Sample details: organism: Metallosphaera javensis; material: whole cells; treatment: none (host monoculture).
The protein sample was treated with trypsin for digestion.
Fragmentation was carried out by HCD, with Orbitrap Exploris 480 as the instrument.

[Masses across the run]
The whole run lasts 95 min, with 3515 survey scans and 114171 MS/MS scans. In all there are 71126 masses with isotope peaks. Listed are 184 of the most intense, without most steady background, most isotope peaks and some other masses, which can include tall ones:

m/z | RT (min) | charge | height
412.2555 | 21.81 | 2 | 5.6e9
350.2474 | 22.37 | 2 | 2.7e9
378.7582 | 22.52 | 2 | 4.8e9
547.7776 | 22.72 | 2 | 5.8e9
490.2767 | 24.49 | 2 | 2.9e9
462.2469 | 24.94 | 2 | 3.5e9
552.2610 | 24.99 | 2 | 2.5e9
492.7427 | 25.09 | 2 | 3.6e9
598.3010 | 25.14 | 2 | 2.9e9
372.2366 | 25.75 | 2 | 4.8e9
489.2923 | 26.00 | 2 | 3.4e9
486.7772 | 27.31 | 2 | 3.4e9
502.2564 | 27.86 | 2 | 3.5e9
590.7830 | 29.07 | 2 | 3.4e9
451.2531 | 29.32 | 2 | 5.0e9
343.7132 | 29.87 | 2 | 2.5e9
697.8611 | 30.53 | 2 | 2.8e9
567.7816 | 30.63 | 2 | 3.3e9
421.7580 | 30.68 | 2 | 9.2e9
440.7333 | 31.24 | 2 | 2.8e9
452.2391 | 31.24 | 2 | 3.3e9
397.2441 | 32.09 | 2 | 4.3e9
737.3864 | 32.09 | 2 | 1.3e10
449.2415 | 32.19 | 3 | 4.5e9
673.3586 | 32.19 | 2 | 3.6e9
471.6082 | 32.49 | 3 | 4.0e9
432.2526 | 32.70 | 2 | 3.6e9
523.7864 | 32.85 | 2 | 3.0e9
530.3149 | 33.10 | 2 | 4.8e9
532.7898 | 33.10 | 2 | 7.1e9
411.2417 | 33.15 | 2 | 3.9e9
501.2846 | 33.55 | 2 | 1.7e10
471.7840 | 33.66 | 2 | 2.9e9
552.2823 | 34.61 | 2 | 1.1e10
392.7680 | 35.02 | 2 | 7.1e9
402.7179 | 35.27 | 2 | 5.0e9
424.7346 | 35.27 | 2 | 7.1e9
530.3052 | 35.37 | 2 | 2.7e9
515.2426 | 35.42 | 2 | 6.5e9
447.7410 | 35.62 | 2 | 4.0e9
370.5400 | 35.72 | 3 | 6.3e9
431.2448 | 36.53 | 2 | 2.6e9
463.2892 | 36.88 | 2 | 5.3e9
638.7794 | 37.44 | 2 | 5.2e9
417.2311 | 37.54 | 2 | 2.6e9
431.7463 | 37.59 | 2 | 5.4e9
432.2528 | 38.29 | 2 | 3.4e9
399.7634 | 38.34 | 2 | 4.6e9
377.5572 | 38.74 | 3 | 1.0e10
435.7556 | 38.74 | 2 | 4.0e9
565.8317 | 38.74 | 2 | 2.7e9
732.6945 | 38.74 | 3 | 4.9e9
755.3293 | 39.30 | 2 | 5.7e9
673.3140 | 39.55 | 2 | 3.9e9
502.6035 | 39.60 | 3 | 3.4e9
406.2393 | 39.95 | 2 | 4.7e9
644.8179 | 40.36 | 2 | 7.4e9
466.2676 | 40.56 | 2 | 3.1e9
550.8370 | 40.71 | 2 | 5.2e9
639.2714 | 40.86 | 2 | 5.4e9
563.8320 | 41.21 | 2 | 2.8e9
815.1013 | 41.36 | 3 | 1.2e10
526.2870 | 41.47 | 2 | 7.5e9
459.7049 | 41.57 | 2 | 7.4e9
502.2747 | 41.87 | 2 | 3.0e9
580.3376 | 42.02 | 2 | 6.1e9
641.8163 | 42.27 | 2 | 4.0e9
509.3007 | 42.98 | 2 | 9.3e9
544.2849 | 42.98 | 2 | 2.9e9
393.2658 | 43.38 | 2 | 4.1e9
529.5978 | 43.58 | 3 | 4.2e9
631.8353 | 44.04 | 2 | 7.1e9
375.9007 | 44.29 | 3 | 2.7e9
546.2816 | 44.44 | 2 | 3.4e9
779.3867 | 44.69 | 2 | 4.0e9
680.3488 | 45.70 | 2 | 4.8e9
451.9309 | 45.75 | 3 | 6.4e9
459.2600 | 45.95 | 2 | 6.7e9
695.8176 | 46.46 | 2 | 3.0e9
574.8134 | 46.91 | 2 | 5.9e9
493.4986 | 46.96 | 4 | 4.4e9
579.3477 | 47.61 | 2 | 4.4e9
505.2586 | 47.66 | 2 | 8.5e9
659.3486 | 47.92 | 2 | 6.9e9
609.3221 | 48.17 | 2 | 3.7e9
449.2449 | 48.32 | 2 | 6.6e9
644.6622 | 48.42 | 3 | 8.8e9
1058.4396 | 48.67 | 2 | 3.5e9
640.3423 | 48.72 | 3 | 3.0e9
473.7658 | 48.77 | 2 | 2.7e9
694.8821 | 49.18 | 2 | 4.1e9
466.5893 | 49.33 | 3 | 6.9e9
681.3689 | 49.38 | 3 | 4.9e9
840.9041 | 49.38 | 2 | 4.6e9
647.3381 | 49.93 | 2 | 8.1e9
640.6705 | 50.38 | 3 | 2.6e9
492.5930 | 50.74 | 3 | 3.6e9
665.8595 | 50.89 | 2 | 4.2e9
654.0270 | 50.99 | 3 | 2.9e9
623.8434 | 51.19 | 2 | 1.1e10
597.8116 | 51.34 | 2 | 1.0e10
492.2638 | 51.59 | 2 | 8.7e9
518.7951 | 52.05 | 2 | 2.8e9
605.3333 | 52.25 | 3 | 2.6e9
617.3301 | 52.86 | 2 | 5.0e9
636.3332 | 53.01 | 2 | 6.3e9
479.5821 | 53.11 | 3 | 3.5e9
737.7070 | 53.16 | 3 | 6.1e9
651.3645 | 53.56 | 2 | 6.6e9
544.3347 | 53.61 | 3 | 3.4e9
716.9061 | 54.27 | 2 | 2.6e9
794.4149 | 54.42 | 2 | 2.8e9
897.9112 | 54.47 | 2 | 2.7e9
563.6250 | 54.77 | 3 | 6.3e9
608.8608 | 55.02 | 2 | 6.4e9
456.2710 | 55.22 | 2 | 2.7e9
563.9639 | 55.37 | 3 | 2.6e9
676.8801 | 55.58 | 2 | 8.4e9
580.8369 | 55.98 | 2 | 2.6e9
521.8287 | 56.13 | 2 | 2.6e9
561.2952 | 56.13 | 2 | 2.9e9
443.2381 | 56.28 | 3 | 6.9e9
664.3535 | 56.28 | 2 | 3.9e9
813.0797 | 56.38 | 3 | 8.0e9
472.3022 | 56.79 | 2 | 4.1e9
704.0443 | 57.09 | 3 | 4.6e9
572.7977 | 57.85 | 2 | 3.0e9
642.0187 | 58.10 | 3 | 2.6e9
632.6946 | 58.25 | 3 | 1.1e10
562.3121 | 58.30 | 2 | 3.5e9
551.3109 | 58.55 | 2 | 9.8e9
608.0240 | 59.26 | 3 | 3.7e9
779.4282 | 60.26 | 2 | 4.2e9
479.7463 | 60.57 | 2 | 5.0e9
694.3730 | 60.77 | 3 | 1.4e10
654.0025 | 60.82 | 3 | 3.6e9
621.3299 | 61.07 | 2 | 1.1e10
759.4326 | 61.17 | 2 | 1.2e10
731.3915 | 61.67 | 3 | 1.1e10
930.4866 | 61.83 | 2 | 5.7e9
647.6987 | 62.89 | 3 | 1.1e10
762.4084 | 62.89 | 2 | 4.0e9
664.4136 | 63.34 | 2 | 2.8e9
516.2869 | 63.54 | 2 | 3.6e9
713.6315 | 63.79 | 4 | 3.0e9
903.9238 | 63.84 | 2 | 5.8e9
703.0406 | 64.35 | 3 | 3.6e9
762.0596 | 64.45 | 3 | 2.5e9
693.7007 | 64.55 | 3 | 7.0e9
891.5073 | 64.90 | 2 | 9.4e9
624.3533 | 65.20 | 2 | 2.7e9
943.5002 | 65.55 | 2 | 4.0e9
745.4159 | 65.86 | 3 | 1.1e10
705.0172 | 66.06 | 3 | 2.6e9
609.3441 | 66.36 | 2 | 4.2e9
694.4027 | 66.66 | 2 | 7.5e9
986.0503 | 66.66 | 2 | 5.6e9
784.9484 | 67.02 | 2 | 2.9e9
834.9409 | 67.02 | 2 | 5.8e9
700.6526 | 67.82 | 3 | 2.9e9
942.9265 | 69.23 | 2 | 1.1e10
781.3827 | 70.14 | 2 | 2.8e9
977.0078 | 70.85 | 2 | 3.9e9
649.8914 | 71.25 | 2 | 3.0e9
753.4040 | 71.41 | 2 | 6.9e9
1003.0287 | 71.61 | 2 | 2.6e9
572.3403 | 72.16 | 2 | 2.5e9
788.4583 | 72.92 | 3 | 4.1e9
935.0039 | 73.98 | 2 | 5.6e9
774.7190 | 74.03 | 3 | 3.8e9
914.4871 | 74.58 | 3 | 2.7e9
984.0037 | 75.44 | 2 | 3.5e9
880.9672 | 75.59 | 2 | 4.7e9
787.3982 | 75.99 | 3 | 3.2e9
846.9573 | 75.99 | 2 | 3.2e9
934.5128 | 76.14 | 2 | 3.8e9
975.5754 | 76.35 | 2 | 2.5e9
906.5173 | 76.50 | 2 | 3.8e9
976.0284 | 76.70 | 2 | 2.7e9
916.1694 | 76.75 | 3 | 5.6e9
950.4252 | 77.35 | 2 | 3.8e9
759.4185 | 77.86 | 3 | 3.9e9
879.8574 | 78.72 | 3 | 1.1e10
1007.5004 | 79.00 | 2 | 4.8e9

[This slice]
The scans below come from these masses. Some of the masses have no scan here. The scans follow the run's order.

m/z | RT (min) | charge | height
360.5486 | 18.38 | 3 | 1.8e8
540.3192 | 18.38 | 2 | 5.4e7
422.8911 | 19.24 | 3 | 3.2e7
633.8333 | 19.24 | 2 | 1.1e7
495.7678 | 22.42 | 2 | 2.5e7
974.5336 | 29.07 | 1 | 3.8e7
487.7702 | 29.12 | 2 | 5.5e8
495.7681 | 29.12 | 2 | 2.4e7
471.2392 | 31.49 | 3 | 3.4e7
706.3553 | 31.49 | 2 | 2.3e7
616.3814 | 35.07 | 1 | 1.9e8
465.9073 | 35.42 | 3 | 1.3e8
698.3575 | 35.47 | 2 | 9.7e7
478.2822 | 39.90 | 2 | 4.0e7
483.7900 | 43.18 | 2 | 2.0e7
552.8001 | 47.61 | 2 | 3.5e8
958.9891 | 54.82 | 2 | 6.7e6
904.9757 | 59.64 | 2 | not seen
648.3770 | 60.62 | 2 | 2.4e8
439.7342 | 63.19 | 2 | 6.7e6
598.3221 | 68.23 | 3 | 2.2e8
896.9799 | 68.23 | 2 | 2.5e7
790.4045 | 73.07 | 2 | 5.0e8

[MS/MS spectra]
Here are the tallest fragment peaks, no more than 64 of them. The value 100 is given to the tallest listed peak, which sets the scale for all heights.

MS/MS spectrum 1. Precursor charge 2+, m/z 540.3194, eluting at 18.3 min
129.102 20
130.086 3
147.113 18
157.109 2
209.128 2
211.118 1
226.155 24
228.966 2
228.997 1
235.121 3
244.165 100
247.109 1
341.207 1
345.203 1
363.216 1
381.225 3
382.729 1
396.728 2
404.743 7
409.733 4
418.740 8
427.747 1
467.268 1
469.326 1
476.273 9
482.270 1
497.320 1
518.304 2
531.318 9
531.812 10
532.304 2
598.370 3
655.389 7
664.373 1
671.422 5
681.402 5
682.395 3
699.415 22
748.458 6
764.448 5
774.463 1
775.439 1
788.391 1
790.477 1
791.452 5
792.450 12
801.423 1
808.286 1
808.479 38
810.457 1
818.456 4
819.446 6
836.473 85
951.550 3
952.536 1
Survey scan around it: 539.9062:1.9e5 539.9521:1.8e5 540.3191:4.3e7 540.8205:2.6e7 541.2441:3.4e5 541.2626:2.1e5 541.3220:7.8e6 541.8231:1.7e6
Matched peaks:
147.113: y1 +K
244.165: y2 +P
381.225: y3 +H
482.270: y4 +T
497.320: b4
598.370: b5 +T
699.415: b6 +T
836.473: b7 +H
418.740: b7²⁺
467.268: b8²⁺ +P
129.102: y1-H2O
130.086: y1-NH3
226.155: y2-H2O
363.216: y3-H2O
681.402: b6-H2O
682.395: b6-NH3
341.207: b6-H2O²⁺
818.456: b7-H2O
819.446: b7-NH3
409.733: b7-H2O²⁺
469.326: a4
671.422: a6
808.479: a7
531.318: precursor-H2O²⁺
531.812: precursor-NH3²⁺
235.121: internal HP
Peptide matches:
1. RLNITTHPK, probability 99%

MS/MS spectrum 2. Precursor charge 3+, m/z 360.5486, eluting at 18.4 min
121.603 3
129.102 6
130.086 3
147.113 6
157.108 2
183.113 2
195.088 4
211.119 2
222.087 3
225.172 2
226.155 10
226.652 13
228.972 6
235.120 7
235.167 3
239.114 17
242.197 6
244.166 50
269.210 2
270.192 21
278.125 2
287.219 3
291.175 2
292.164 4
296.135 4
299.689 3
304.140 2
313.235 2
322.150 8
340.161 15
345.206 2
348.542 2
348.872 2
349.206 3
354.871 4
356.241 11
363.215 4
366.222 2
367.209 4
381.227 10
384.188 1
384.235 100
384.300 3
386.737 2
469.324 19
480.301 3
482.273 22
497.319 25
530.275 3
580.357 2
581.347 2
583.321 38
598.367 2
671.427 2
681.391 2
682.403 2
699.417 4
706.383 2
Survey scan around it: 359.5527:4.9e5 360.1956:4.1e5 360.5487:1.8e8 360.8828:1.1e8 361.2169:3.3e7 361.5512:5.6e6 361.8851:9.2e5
Same neutral mass as scan 1, at another charge and at about the same time. Recurring here: scan 1's b4, b5, b6, y1, y2, y3 and y4.
Matched peaks:
147.113: y1 +K
244.166: y2 +P
381.227: y3 +H
482.273: y4 +T
583.321: y5 +T
292.164: y5²⁺
270.192: b2 +RL
384.235: b3 +N
497.319: b4 +I
598.367: b5 +T
299.689: b5²⁺
699.417: b6 +T
129.102: y1-H2O
130.086: y1-NH3
226.155: y2-H2O
363.215: y3-H2O
366.222: b3-H2O
367.209: b3-NH3
580.357: b5-H2O
581.347: b5-NH3
291.175: b5-NH3²⁺
242.197: a2
356.241: a3
469.324: a4
354.871: precursor-NH3³⁺
211.119: internal TH-CO
235.120: internal HP
239.114: internal TH
322.150: internal TTH-H2O
340.161: internal TTH
Peptide matches:
1. RLNITTHPK, probability 99%

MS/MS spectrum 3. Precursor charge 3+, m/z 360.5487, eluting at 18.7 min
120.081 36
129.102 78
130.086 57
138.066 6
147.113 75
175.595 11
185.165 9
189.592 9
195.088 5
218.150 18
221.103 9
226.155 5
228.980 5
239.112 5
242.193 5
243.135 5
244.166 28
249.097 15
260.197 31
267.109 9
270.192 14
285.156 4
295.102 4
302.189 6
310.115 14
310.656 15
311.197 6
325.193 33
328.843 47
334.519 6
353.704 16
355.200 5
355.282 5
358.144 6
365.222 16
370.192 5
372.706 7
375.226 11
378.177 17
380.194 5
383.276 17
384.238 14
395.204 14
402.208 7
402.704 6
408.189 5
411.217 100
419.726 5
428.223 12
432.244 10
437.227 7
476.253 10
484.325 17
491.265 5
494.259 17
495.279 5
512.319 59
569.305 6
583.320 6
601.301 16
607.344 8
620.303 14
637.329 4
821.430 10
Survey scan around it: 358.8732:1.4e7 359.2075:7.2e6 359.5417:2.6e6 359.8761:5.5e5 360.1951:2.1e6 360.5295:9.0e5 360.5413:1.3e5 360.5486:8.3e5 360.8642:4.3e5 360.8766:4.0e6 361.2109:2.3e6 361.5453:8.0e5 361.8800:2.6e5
Same precursor as scan 2 and at about the same time. Recurring here: scan 2's b2, b3, y1, y2 and y5.
Matched peaks:
147.113: y1 +K
244.166: y2 +P
583.320: y5 +TTH
270.192: b2 +RL
384.238: b3 +N
129.102: y1-H2O
130.086: y1-NH3
226.155: y2-H2O
Peptide matches:
1. RLNITTHPK, probability 99%

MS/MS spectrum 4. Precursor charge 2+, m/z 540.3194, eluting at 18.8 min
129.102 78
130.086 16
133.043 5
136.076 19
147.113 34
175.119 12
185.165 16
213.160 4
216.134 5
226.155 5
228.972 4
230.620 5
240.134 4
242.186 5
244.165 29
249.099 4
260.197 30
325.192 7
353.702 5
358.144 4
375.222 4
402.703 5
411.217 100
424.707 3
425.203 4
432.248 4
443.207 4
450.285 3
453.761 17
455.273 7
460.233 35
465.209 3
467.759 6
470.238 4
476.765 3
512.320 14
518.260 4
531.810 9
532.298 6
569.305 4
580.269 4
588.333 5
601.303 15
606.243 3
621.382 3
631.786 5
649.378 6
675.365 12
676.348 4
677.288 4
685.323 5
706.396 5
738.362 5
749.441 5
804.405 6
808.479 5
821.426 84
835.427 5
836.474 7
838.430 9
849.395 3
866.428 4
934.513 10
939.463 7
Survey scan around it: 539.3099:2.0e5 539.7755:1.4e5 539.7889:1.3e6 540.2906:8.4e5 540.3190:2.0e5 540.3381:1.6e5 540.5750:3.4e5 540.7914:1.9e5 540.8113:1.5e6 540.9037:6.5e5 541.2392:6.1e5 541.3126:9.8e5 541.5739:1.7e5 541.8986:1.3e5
Same precursor as scan 1 and at about the same time. Shared peaks include scan 1's b7, y1 and y2.
Matched peaks:
147.113: y1 +K
244.165: y2 +P
836.474: b7
129.102: y1-H2O
130.086: y1-NH3
226.155: y2-H2O
453.761: y8-NH3²⁺
808.479: a7
531.810: precursor-NH3²⁺
Peptide matches:
1. RLNITTHPK, probability 85%

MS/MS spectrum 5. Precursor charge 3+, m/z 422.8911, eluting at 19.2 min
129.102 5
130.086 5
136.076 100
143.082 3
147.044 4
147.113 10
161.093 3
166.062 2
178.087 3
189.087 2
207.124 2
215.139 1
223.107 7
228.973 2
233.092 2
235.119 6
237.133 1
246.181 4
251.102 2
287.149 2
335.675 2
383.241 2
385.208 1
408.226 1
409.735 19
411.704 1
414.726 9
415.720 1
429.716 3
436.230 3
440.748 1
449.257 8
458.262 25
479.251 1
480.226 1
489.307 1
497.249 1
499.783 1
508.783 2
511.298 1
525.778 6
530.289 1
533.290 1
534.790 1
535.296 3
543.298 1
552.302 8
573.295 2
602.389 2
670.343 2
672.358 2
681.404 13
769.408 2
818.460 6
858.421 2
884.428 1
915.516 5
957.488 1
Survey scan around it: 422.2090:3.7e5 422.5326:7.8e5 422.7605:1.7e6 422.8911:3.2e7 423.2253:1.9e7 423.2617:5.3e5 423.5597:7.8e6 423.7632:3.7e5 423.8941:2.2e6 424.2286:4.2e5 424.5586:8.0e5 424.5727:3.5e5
Matched peaks:
147.113: y1 +K
246.181: y2 +V
383.241: y3 +H
511.298: y4 +Q
681.404: y6 +GL
818.460: y7 +H
409.735: y7²⁺
915.516: y8 +P
458.262: y8²⁺
508.783: y9²⁺ +T
552.302: y10²⁺ +S
251.102: b2 +YS
884.428: b8
129.102: y1-H2O
130.086: y1-NH3
499.783: y9-H2O²⁺
543.298: y10-H2O²⁺
233.092: b2-H2O
223.107: a2
161.093: internal ST-CO
189.087: internal ST
207.124: internal PH-CO
235.119: internal PH
237.133: internal HV
436.230: internal HGLQ
670.343: internal PHGLQH
136.076: Y immonium
Peptide matches:
1. YSTPHGLQHVK, probability 99%

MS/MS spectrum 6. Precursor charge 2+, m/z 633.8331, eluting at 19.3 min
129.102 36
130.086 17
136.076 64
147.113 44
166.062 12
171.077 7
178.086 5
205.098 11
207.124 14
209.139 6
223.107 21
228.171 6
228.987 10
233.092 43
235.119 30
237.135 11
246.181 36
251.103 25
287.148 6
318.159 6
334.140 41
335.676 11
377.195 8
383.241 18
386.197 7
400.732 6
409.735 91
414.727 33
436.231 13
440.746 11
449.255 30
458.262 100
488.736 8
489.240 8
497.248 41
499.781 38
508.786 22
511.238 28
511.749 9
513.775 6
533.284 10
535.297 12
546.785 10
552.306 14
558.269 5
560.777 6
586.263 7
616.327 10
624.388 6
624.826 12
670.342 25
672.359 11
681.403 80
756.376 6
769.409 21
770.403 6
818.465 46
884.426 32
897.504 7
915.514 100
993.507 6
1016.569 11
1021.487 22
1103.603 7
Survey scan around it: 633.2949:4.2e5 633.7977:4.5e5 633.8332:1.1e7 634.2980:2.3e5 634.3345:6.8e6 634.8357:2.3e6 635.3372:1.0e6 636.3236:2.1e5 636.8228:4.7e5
The same neutral mass as scan 5, in a different charge state and at about the same time. Recurring here: that scan's y3, y6, y7, y7²⁺, y8, y8²⁺, y9²⁺ and y10²⁺.
Matched peaks:
147.113: y1 +K
246.181: y2 +V
383.241: y3 +H
624.388: y5 +LQ
681.403: y6 +G
818.465: y7 +H
409.735: y7²⁺
915.514: y8 +P
458.262: y8²⁺
1016.569: y9 +T
508.786: y9²⁺
1103.603: y10 +S
552.306: y10²⁺
251.103: b2 +YS
586.263: b5 +TPH
756.376: b7 +GL
884.426: b8 +Q
1021.487: b9 +H
560.777: b10²⁺ +V
129.102: y1-H2O
130.086: y1-NH3
228.171: y2-H2O
499.781: y9-H2O²⁺
233.092: b2-H2O
334.140: b3-H2O
223.107: a2
558.269: a5
624.826: precursor-H2O²⁺
207.124: internal PH-CO
209.139: internal HV-CO
235.119: internal PH
237.135: internal HV
436.231: internal HGLQ
533.284: internal PHGLQ
670.342: internal PHGLQH
136.076: Y immonium
Peptide matches:
1. YSTPHGLQHVK, probability 99%

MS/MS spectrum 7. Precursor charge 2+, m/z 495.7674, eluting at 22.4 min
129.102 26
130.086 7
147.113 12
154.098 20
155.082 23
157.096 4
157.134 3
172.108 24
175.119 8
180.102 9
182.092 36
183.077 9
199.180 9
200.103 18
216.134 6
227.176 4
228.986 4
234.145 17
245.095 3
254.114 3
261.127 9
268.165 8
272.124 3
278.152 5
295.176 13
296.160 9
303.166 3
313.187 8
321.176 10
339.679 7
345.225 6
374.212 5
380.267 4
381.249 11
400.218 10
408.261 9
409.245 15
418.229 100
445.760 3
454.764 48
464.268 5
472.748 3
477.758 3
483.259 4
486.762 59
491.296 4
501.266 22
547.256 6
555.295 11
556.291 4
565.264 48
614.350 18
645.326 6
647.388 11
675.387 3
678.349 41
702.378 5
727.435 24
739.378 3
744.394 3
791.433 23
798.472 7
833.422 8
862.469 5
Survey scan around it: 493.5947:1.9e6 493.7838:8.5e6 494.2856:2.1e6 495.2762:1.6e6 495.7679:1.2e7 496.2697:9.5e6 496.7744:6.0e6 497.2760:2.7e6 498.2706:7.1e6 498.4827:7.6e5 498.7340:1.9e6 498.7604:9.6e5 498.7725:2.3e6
Matched peaks:
147.113: y1 +K
234.145: y2 +S
321.176: y3 +S
418.229: y4 +P
565.264: y5 +M(ox)
678.349: y6 +I
339.679: y6²⁺
791.433: y7 +I
862.469: y8 +A
200.103: b2 +QA
313.187: b3 +I
129.102: y1-H2O
130.086: y1-NH3
216.134: y2-H2O
303.166: y3-H2O
400.218: y4-H2O
501.266: y5-CH4SO
547.256: y5-H2O
614.350: y6-CH4SO
727.435: y7-CH4SO
798.472: y8-CH4SO
182.092: b2-H2O
183.077: b2-NH3
295.176: b3-H2O
296.160: b3-NH3
408.261: b4-H2O
409.245: b4-NH3
555.295: b5-H2O
739.378: b7-H2O
172.108: a2
486.762: precursor-H2O²⁺
199.180: internal II-CO
227.176: internal II
245.095: internal M(ox)P
254.114: internal PSS-H2O
261.127: internal IM(ox)
272.124: internal PSS
374.212: internal IIM(ox)
Peptide matches:
1. QAIIM(ox)PSSK, probability 99%

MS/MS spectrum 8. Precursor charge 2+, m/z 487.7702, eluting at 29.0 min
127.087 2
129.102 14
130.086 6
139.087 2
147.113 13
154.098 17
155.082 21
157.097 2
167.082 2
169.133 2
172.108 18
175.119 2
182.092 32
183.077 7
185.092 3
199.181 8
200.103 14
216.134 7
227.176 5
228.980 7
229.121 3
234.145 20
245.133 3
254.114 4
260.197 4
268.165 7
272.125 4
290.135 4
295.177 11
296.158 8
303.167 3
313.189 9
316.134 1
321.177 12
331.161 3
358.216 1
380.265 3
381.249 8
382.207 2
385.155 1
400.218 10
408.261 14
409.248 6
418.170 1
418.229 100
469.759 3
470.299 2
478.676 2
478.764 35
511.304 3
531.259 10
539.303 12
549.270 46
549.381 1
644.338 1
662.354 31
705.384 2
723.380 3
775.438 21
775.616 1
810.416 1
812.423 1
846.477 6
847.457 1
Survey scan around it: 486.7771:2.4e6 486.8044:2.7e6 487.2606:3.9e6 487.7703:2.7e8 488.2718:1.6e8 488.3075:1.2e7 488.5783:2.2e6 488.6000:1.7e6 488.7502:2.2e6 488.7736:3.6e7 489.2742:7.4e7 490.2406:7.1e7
Compared with scan 7, this peptide measures about 15.99 Da lighter. Shared peaks include scan 7's b2, b3, y1, y2, y3 and y4. Moved by the same mass: scan 7's y5 to 549.270, y6 to 662.354, y7 to 775.438, y8 to 846.477.
Matched peaks:
147.113: y1 +K
234.145: y2 +S
321.177: y3 +S
418.229: y4 +P
549.270: y5 +M
662.354: y6 +I
775.438: y7 +I
846.477: y8 +A
200.103: b2 +QA
313.189: b3 +I
129.102: y1-H2O
130.086: y1-NH3
216.134: y2-H2O
303.167: y3-H2O
400.218: y4-H2O
531.259: y5-H2O
644.338: y6-H2O
182.092: b2-H2O
183.077: b2-NH3
295.177: b3-H2O
296.158: b3-NH3
408.261: b4-H2O
409.248: b4-NH3
539.303: b5-H2O
723.380: b7-H2O
810.416: b8-H2O
172.108: a2
478.764: precursor-H2O²⁺
157.097: internal PS-CO
167.082: internal PS-H2O
185.092: internal PS
199.181: internal II-CO
227.176: internal II
245.133: internal IM
254.114: internal PSS-H2O
272.125: internal PSS
316.134: internal MPS
358.216: internal IIM
Peptide matches:
1. QAIIMPSSK, probability 99%

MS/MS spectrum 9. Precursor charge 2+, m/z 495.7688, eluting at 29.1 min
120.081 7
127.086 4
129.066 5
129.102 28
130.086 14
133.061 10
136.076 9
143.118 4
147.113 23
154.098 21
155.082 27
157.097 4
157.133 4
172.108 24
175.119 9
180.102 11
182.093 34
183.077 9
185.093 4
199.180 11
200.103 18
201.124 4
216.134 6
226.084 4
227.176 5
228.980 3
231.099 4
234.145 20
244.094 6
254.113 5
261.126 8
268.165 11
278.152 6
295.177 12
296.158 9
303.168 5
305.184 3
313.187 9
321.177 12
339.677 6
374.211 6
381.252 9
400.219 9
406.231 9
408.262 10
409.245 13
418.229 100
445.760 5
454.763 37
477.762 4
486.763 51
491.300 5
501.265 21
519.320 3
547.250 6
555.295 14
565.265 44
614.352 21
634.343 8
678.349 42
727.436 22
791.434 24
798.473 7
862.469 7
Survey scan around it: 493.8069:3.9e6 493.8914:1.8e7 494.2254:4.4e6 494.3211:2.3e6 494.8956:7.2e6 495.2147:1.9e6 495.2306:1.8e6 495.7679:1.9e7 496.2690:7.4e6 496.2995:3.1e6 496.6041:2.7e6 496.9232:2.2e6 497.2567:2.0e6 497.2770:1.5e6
The same precursor as scan 7, but 7 min later. Shared peaks include scan 7's y2, y3, y4, y5, y6, y6²⁺, y7 and y8.
Matched peaks:
147.113: y1 +K
234.145: y2 +S
321.177: y3 +S
418.229: y4 +P
565.265: y5 +M(ox)
678.349: y6 +I
339.677: y6²⁺
791.434: y7 +I
862.469: y8 +A
200.103: b2 +QA
313.187: b3 +I
129.102: y1-H2O
130.086: y1-NH3
216.134: y2-H2O
303.168: y3-H2O
400.219: y4-H2O
501.265: y5-CH4SO
547.250: y5-H2O
614.352: y6-CH4SO
727.436: y7-CH4SO
798.473: y8-CH4SO
182.093: b2-H2O
183.077: b2-NH3
295.177: b3-H2O
296.158: b3-NH3
408.262: b4-H2O
409.245: b4-NH3
555.295: b5-H2O
172.108: a2
486.763: precursor-H2O²⁺
157.097: internal PS-CO
185.093: internal PS
199.180: internal II-CO
227.176: internal II
261.126: internal IM(ox)
374.211: internal IIM(ox)
Peptide matches:
1. QAIIM(ox)PSSK, probability 99%

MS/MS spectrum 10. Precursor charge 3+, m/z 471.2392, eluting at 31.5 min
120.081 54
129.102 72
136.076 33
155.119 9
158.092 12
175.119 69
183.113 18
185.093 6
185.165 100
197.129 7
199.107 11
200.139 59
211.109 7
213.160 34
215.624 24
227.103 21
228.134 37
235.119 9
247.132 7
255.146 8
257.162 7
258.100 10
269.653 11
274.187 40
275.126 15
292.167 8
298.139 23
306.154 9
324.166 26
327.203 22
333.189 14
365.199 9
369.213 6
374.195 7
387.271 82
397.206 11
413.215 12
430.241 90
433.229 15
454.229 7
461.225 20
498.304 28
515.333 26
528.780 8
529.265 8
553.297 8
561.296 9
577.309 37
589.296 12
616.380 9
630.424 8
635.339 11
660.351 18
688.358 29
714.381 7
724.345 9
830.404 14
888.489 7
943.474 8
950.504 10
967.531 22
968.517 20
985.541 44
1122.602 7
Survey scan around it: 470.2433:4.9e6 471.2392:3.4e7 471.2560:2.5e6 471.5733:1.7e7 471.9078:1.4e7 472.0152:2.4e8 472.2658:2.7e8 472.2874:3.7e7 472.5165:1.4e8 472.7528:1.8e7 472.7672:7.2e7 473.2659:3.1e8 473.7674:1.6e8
Matched peaks:
175.119: y1 +R
333.189: y3 +GT
430.241: y4 +P
215.624: y4²⁺
577.309: y5 +F
724.345: y6 +M(ox)
292.167: b2 +YK
589.296: b5 +PEA
158.092: y1-NH3
413.215: y4-NH3
660.351: y6-CH4SO
298.139: internal PEA
397.206: internal PEAV
120.081: F immonium
136.076: Y immonium
Peptide matches:
1. YKPEAVM(ox)FPGTR, probability 99%

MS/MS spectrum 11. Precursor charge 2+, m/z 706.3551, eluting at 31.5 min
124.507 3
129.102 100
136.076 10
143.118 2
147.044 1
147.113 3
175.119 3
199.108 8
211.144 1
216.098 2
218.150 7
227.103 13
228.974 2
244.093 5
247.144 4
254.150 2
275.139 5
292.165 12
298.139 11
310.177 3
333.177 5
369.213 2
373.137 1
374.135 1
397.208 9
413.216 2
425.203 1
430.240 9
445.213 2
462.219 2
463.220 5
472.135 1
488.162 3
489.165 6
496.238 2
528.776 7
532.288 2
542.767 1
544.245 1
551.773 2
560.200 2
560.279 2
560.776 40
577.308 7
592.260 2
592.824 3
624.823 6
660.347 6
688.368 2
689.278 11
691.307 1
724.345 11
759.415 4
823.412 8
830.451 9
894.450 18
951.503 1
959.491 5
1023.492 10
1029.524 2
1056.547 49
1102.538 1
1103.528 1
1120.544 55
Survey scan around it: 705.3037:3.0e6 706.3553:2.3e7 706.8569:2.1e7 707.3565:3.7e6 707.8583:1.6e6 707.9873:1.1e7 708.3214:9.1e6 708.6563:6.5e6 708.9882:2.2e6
Same neutral mass as scan 10, in a different charge state and at about the same time. Recurring here: that scan's b2, y1, y4, y5 and y6.
Matched peaks:
175.119: y1 +R
430.240: y4 +PGT
577.308: y5 +F
724.345: y6 +M(ox)
823.412: y7 +V
894.450: y8 +A
1023.492: y9 +E
1120.544: y10 +P
560.776: y10²⁺
624.823: y11²⁺ +K
292.165: b2 +YK
688.368: b6
413.216: y4-NH3
560.279: y5-NH3
660.347: y6-CH4SO
759.415: y7-CH4SO
830.451: y8-CH4SO
959.491: y9-CH4SO
1056.547: y10-CH4SO
1102.538: y10-H2O
1103.528: y10-NH3
528.776: y10-CH4SO²⁺
551.773: y10-H2O²⁺
592.824: y11-CH4SO²⁺
275.139: b2-NH3
298.139: internal PEA
397.208: internal PEAV
544.245: internal PEAVM(ox)
691.307: internal PEAVM(ox)F
136.076: Y immonium
Peptide matches:
1. YKPEAVM(ox)FPGTR, probability 99%

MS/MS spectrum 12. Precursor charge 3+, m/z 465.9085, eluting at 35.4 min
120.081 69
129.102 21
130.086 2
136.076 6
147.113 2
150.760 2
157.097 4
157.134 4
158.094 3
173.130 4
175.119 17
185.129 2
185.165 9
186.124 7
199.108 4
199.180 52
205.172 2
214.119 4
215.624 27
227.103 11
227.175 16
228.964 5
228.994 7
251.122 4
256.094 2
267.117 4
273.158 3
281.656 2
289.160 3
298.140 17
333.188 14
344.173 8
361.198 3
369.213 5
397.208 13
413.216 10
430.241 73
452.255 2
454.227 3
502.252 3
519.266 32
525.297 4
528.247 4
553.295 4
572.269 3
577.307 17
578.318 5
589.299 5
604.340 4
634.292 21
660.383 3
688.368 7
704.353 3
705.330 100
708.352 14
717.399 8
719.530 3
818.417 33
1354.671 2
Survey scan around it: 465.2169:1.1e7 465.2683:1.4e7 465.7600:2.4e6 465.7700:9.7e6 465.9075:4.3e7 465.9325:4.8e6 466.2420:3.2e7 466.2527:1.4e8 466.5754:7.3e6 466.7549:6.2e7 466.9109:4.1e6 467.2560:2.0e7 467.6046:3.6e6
Relative to scan 11, the neutral mass is about 15.99 Da lighter. Shared peaks include scan 11's b6, y1, y4 and y5. Shifted by that mass: that scan's y6 to 708.352.
Matched peaks:
175.119: y1 +R
333.188: y3 +GT
430.241: y4 +P
215.624: y4²⁺
577.307: y5 +F
289.160: y5²⁺
708.352: y6 +M
589.299: b5
688.368: b6 +V
158.094: y1-NH3
413.216: y4-NH3
251.122: b4-NH3²⁺
572.269: b5-NH3
298.140: internal PEA
397.208: internal PEAV
528.247: internal PEAVM
120.081: F immonium
136.076: Y immonium
Peptide matches:
1. YKPEAVMFPGTR, probability 99%

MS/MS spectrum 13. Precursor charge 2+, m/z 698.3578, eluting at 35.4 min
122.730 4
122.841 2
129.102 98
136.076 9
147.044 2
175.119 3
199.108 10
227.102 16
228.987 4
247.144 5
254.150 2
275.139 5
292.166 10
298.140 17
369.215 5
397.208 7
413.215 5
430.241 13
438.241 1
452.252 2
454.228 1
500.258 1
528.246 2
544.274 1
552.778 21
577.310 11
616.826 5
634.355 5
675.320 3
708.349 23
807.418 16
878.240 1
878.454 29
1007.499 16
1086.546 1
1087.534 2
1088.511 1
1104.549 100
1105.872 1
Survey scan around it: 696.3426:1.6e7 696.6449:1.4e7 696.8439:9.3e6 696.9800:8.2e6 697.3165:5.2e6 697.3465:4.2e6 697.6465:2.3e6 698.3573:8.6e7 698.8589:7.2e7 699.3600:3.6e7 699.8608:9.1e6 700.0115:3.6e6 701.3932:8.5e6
The same neutral mass as scan 12, in a different charge state and at about the same time. Recurring here: that scan's y1, y4, y5 and y6.
Matched peaks:
175.119: y1 +R
430.241: y4 +PGT
577.310: y5 +F
708.349: y6 +M
807.418: y7 +V
878.454: y8 +A
1007.499: y9 +E
1104.549: y10 +P
552.778: y10²⁺
616.826: y11²⁺ +K
292.166: b2 +YK
413.215: y4-NH3
1086.546: y10-H2O
275.139: b2-NH3
199.108: internal PE-CO
227.102: internal PE
298.140: internal PEA
397.208: internal PEAV
528.246: internal PEAVM
675.320: internal PEAVMF
136.076: Y immonium
Peptide matches:
1. YKPEAVMFPGTR, probability 99%

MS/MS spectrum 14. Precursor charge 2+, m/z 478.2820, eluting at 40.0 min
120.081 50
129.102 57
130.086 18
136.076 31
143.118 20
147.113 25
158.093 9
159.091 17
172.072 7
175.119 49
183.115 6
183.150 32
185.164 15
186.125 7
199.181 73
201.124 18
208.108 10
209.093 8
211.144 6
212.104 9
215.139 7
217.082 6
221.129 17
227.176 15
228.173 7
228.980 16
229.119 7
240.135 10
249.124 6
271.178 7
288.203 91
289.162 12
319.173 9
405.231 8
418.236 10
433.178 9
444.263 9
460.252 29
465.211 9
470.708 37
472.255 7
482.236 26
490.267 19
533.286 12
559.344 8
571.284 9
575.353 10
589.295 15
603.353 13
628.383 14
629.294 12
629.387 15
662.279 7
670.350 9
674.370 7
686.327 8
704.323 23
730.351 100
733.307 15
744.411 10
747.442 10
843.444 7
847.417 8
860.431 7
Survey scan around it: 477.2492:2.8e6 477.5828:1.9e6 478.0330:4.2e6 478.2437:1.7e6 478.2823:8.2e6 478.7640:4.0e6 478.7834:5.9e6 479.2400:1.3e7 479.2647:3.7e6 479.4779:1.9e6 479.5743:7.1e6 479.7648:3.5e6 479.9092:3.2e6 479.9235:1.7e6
Matched peaks: nothing assigned
Peptide matches: no confident match

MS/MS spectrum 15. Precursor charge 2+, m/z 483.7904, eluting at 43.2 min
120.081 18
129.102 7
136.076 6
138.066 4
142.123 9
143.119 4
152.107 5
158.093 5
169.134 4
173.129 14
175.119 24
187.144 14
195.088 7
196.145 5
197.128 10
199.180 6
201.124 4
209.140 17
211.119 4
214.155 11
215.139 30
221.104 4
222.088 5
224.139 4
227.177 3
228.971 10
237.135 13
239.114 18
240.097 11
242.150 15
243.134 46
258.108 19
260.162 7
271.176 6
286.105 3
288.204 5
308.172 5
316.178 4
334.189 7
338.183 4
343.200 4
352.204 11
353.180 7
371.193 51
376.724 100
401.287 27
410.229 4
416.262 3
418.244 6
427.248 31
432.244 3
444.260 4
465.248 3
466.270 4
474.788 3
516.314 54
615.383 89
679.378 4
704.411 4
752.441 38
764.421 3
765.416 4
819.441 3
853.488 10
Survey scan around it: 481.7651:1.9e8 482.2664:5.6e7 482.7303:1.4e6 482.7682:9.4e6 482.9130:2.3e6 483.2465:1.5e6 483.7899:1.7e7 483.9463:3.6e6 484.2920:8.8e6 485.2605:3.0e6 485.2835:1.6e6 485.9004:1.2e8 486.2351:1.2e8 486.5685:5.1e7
Matched peaks:
175.119: y1 +R
288.204: y2 +I
401.287: y3 +I
516.314: y4 +D
615.383: y5 +V
752.441: y6 +H
376.724: y6²⁺
853.488: y7 +T
427.248: y7²⁺
215.139: b2 +LT
679.378: b6
158.093: y1-NH3
271.176: y2-NH3
418.244: y7-H2O²⁺
197.128: b2-H2O
334.189: b3-H2O
187.144: a2
474.788: precursor-H2O²⁺
199.180: internal II-CO
209.140: internal HV-CO
211.119: internal TH-CO
221.104: internal TH-H2O
227.177: internal II
237.135: internal HV
239.114: internal TH
338.183: internal THV
465.248: internal HVDI
Peptide matches:
1. LTHVDIIR, probability 99%

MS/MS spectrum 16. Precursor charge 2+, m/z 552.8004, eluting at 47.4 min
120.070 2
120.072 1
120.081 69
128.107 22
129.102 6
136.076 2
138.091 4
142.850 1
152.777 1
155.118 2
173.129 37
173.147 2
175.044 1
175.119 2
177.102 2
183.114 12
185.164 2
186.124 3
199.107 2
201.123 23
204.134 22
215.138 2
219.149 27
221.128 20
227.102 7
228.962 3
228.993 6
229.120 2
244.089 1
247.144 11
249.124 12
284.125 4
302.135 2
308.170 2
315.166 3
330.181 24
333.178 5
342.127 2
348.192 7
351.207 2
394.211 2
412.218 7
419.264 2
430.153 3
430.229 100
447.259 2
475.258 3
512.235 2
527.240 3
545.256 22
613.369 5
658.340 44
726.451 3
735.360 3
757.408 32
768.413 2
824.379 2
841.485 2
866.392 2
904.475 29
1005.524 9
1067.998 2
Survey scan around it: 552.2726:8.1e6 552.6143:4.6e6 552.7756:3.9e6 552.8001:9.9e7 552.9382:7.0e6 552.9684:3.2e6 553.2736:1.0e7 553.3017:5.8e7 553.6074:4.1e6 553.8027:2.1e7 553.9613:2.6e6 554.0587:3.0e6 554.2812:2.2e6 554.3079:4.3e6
Matched peaks:
204.134: y2 +GK
333.178: y3 +E
430.229: y4 +P
545.256: y5 +D
658.340: y6 +I
757.408: y7 +V
904.475: y8 +F
1005.524: y9 +T
201.123: b2 +VT
348.192: b3 +F
447.259: b4 +V
129.102: y1-H2O
186.124: y2-H2O
315.166: y3-H2O
412.218: y4-H2O
527.240: y5-H2O
183.114: b2-H2O
330.181: b3-H2O
173.129: a2
419.264: a4
199.107: internal PE-CO
219.149: internal FV-CO
221.128: internal TF-CO
227.102: internal PE
229.120: internal ID
247.144: internal FV
249.124: internal TF
284.125: internal PEG
342.127: internal DPE
475.258: internal FVID
120.081: F immonium
Peptide matches:
1. VTFVIDPEGK, probability 99%

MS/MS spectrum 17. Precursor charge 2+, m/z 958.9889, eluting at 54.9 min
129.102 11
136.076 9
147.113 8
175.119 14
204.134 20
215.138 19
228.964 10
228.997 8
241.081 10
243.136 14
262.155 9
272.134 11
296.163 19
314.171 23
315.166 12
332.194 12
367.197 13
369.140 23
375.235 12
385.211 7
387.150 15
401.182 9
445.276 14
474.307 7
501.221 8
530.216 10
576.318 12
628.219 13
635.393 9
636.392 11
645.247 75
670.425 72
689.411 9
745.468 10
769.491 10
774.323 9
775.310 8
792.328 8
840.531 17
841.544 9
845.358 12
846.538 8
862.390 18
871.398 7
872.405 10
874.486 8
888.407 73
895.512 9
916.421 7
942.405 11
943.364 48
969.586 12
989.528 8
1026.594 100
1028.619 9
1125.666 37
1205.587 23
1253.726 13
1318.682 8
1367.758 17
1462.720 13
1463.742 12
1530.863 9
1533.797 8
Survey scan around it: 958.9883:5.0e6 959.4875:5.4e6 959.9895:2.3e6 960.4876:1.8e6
Matched peaks:
175.119: y1 +R
262.155: y2 +S
375.235: y3 +L
474.307: y4 +V
670.425: y6 +PV
769.491: y7 +V
840.531: y8 +A
969.586: y9 +E
1026.594: y10 +G
1125.666: y11 +V
1253.726: y12 +Q
1367.758: y13 +N
387.150: b3 +EEQ
792.328: b6 +YNQ
241.081: b2-H2O
369.140: b3-H2O
136.076: Y immonium
Peptide matches:
1. EEQYNQVGEAVPVVLSR, probability 99%

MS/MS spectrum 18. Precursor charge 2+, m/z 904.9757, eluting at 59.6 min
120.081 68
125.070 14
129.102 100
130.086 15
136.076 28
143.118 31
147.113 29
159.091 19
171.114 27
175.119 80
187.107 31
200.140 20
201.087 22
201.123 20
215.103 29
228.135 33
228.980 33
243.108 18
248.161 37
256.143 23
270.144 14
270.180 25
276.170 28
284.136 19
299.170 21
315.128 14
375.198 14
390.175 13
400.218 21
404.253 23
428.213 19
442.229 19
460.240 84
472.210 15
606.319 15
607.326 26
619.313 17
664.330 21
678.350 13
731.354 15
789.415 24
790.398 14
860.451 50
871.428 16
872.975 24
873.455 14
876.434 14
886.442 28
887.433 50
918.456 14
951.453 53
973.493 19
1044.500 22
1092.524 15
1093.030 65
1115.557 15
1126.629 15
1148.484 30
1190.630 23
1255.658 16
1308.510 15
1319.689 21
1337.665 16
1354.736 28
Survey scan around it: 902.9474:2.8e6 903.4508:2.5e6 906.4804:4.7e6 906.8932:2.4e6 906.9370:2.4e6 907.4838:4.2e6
Matched peaks:
147.113: y1 +K
248.161: y2 +T
404.253: y4 +GV
1319.689: y12
215.103: b2 +DV
619.313: b5 +FKE
129.102: y1-H2O
130.086: y1-NH3
789.415: y14-NH3²⁺
187.107: a2
872.975: precursor-CH4SO²⁺
120.081: F immonium
Peptide matches:
1. DVFKEGQLM(ox)DIIGVTK, probability 90%

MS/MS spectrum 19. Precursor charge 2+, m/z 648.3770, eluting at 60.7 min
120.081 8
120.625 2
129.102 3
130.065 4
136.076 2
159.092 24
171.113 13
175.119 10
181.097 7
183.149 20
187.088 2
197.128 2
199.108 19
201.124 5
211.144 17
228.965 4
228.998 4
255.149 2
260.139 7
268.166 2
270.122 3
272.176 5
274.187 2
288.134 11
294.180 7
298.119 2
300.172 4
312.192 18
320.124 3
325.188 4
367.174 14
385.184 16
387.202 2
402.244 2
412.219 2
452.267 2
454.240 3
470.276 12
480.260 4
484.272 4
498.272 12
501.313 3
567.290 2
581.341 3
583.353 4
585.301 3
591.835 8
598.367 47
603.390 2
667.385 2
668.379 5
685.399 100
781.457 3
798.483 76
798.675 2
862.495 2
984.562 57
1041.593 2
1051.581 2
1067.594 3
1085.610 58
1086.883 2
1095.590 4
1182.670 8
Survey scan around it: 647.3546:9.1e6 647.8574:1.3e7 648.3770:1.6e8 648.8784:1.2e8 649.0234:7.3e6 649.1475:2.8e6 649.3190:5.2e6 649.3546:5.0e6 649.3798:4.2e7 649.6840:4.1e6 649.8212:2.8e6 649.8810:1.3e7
Matched peaks:
175.119: y1 +R
274.187: y2 +V
402.244: y3 +Q
501.313: y4 +V
598.367: y5 +P
685.399: y6 +S
798.483: y7 +L
984.562: y8 +W
1085.610: y9 +T
1182.670: y10 +P
591.835: y10²⁺
211.144: b2 +LP
312.192: b3 +T
498.272: b4 +W
581.341: y5-NH3
667.385: y6-H2O
668.379: y6-NH3
781.457: y7-NH3
484.272: y8-NH3²⁺
1067.594: y9-H2O
294.180: b3-H2O
480.260: b4-H2O
183.149: a2
470.276: a4
171.113: internal PT-CO
181.097: internal PT-H2O
197.128: internal PV
199.108: internal PT
201.124: internal LS
260.139: internal TW-CO
270.122: internal TW-H2O
272.176: internal WL-CO
288.134: internal TW
300.172: internal WL
325.188: internal PVQ
367.174: internal PTW-H2O
385.184: internal PTW
387.202: internal WLS
412.219: internal SPVQ
585.301: internal PTWLS
159.092: W immonium
Peptide matches:
1. LPTWLSPVQVR, probability 99%

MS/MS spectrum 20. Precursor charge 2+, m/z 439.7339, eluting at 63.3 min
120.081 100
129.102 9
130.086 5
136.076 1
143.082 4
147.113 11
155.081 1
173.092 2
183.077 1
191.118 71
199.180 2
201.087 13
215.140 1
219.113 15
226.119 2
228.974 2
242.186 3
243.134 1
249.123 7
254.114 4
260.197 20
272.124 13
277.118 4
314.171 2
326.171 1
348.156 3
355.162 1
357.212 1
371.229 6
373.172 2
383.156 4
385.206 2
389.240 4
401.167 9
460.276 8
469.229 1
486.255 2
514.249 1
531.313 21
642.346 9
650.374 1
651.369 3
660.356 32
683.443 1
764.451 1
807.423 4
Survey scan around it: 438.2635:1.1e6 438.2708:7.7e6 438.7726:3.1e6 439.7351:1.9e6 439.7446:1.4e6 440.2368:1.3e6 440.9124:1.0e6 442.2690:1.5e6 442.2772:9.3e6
Matched peaks:
147.113: y1 +K
260.197: y2 +L
389.240: y3 +E
460.276: y4 +A
531.313: y5 +A
660.356: y6 +E
807.423: y7 +F
219.113: b2 +AF
348.156: b3 +E
129.102: y1-H2O
130.086: y1-NH3
242.186: y2-H2O
371.229: y3-H2O
642.346: y6-H2O
191.118: a2
143.082: internal AA
173.092: internal EA-CO
183.077: internal EA-H2O
201.087: internal EA
215.140: internal EL-CO
243.134: internal EL
249.123: internal FE-CO
254.114: internal EAA-H2O
272.124: internal EAA
277.118: internal FE
314.171: internal AEL
385.206: internal AAEL
401.167: internal EAAE
120.081: F immonium
Peptide matches:
1. AFEAAELK, probability 99%

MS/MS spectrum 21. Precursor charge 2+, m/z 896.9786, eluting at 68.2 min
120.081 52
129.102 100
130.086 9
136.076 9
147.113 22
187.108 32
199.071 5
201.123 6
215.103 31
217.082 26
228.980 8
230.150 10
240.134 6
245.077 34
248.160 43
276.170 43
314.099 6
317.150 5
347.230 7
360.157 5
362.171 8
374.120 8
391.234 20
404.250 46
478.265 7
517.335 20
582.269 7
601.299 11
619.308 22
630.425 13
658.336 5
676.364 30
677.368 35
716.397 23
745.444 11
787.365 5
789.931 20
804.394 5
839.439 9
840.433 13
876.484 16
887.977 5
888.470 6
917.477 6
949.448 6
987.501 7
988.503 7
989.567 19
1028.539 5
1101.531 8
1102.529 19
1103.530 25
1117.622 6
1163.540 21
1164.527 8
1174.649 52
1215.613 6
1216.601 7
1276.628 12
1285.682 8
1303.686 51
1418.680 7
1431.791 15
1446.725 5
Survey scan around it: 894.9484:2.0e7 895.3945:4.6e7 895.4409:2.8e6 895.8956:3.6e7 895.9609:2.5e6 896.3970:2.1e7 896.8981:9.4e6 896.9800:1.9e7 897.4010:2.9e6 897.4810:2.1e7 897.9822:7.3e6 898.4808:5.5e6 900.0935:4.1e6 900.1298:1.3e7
Against scan 18, the neutral mass is about 15.99 Da lighter. Shared peaks include that scan's b2, b5, y1, y2 and y4. Shifted by that mass: scan 18's y12 to 1303.686.
Matched peaks:
147.113: y1 +K
248.160: y2 +T
347.230: y3 +V
404.250: y4 +G
517.335: y5 +I
630.425: y6 +I
745.444: y7 +D
876.484: y8 +M
989.567: y9 +L
1117.622: y10 +Q
1174.649: y11 +G
1303.686: y12 +E
1431.791: y13 +K
716.397: y13²⁺
789.931: y14²⁺ +F
215.103: b2 +DV
362.171: b3 +F
619.308: b5 +KE
804.394: b7 +GQ
917.477: b8 +L
1163.540: b10 +MD
582.269: b10²⁺
1276.628: b11 +I
1446.725: b13 +IG
129.102: y1-H2O
130.086: y1-NH3
230.150: y2-H2O
1285.682: y12-H2O
601.299: b5-H2O
787.365: b7-NH3
187.108: a2
887.977: precursor-H2O²⁺
888.470: precursor-NH3²⁺
201.123: internal VT
276.170: internal FK
360.157: internal LMD
120.081: F immonium
Peptide matches:
1. DVFKEGQLMDIIGVTK, probability 99%
Further peaks fit a co-eluting peptide: DEEDSIDFYPTSPFK (2+), giving b2 245.077, b3 374.120, y3 391.234, y4 478.265, y6 676.364, y9 1101.531

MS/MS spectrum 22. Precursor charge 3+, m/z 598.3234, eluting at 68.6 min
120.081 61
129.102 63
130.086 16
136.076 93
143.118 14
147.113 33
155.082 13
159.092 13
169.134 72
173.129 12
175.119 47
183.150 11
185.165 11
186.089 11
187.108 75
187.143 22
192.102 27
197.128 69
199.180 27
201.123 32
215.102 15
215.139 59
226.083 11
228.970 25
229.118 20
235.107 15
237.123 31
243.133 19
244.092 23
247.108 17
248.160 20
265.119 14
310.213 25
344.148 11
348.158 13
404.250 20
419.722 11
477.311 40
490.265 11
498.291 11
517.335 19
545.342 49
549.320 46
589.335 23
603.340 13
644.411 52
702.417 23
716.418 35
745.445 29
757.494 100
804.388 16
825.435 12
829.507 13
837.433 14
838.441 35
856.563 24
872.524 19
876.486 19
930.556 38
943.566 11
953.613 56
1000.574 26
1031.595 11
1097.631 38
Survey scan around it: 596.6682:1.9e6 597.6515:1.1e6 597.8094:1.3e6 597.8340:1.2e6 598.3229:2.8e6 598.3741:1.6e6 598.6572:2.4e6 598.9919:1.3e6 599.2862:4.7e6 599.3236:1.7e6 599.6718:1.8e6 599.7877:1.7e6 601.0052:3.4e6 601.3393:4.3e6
The same neutral mass as scan 21, at another charge and at about the same time. Recurring here: that scan's b2, b7, y1, y2, y4, y5, y7 and y8.
Matched peaks:
147.113: y1 +K
248.160: y2 +T
404.250: y4 +GV
517.335: y5 +I
745.445: y7 +DI
876.486: y8 +M
215.102: b2 +DV
490.265: b4 +FK
804.388: b7 +EGQ
129.102: y1-H2O
130.086: y1-NH3
237.123: b4-NH3²⁺
187.108: a2
120.081: F immonium
Peptide matches:
1. DVFKEGQLMDIIGVTK, probability 99%

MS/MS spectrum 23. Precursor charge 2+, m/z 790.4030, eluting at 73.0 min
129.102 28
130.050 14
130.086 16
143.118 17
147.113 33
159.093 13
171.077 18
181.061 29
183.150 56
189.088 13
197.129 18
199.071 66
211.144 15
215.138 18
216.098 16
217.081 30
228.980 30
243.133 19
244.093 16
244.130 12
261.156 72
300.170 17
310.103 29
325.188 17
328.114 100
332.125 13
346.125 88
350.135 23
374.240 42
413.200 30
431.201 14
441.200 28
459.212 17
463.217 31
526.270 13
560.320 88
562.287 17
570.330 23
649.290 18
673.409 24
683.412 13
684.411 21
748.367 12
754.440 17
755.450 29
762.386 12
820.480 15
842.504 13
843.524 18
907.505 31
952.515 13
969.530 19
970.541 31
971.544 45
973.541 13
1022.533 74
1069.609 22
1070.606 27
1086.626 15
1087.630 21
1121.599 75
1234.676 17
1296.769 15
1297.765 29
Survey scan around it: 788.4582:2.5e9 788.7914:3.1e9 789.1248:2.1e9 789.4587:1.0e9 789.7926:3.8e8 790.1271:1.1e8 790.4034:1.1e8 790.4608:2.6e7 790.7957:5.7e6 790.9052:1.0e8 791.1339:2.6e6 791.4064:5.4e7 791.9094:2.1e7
Matched peaks: nothing assigned
Peptide matches: unassigned

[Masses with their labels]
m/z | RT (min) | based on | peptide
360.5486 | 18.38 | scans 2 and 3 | RLNITTHPK
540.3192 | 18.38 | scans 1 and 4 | RLNITTHPK
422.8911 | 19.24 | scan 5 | YSTPHGLQHVK
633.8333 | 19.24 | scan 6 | YSTPHGLQHVK
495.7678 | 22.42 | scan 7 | QAIIM(ox)PSSK
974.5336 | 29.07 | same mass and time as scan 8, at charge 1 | QAIIMPSSK
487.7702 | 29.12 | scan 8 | QAIIMPSSK
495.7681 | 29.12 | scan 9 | QAIIM(ox)PSSK
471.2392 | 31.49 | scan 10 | YKPEAVM(ox)FPGTR
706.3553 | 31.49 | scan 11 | YKPEAVM(ox)FPGTR
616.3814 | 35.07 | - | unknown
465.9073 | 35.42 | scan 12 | YKPEAVMFPGTR
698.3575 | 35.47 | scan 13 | YKPEAVMFPGTR
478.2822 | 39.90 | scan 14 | unknown
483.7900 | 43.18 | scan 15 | LTHVDIIR
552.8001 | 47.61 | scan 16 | VTFVIDPEGK
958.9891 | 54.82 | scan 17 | EEQYNQVGEAVPVVLSR
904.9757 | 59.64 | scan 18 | DVFKEGQLM(ox)DIIGVTK
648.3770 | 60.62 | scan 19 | LPTWLSPVQVR
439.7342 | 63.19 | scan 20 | AFEAAELK
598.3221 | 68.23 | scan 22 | DVFKEGQLMDIIGVTK
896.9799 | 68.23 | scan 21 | DVFKEGQLMDIIGVTK
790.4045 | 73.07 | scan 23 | unknown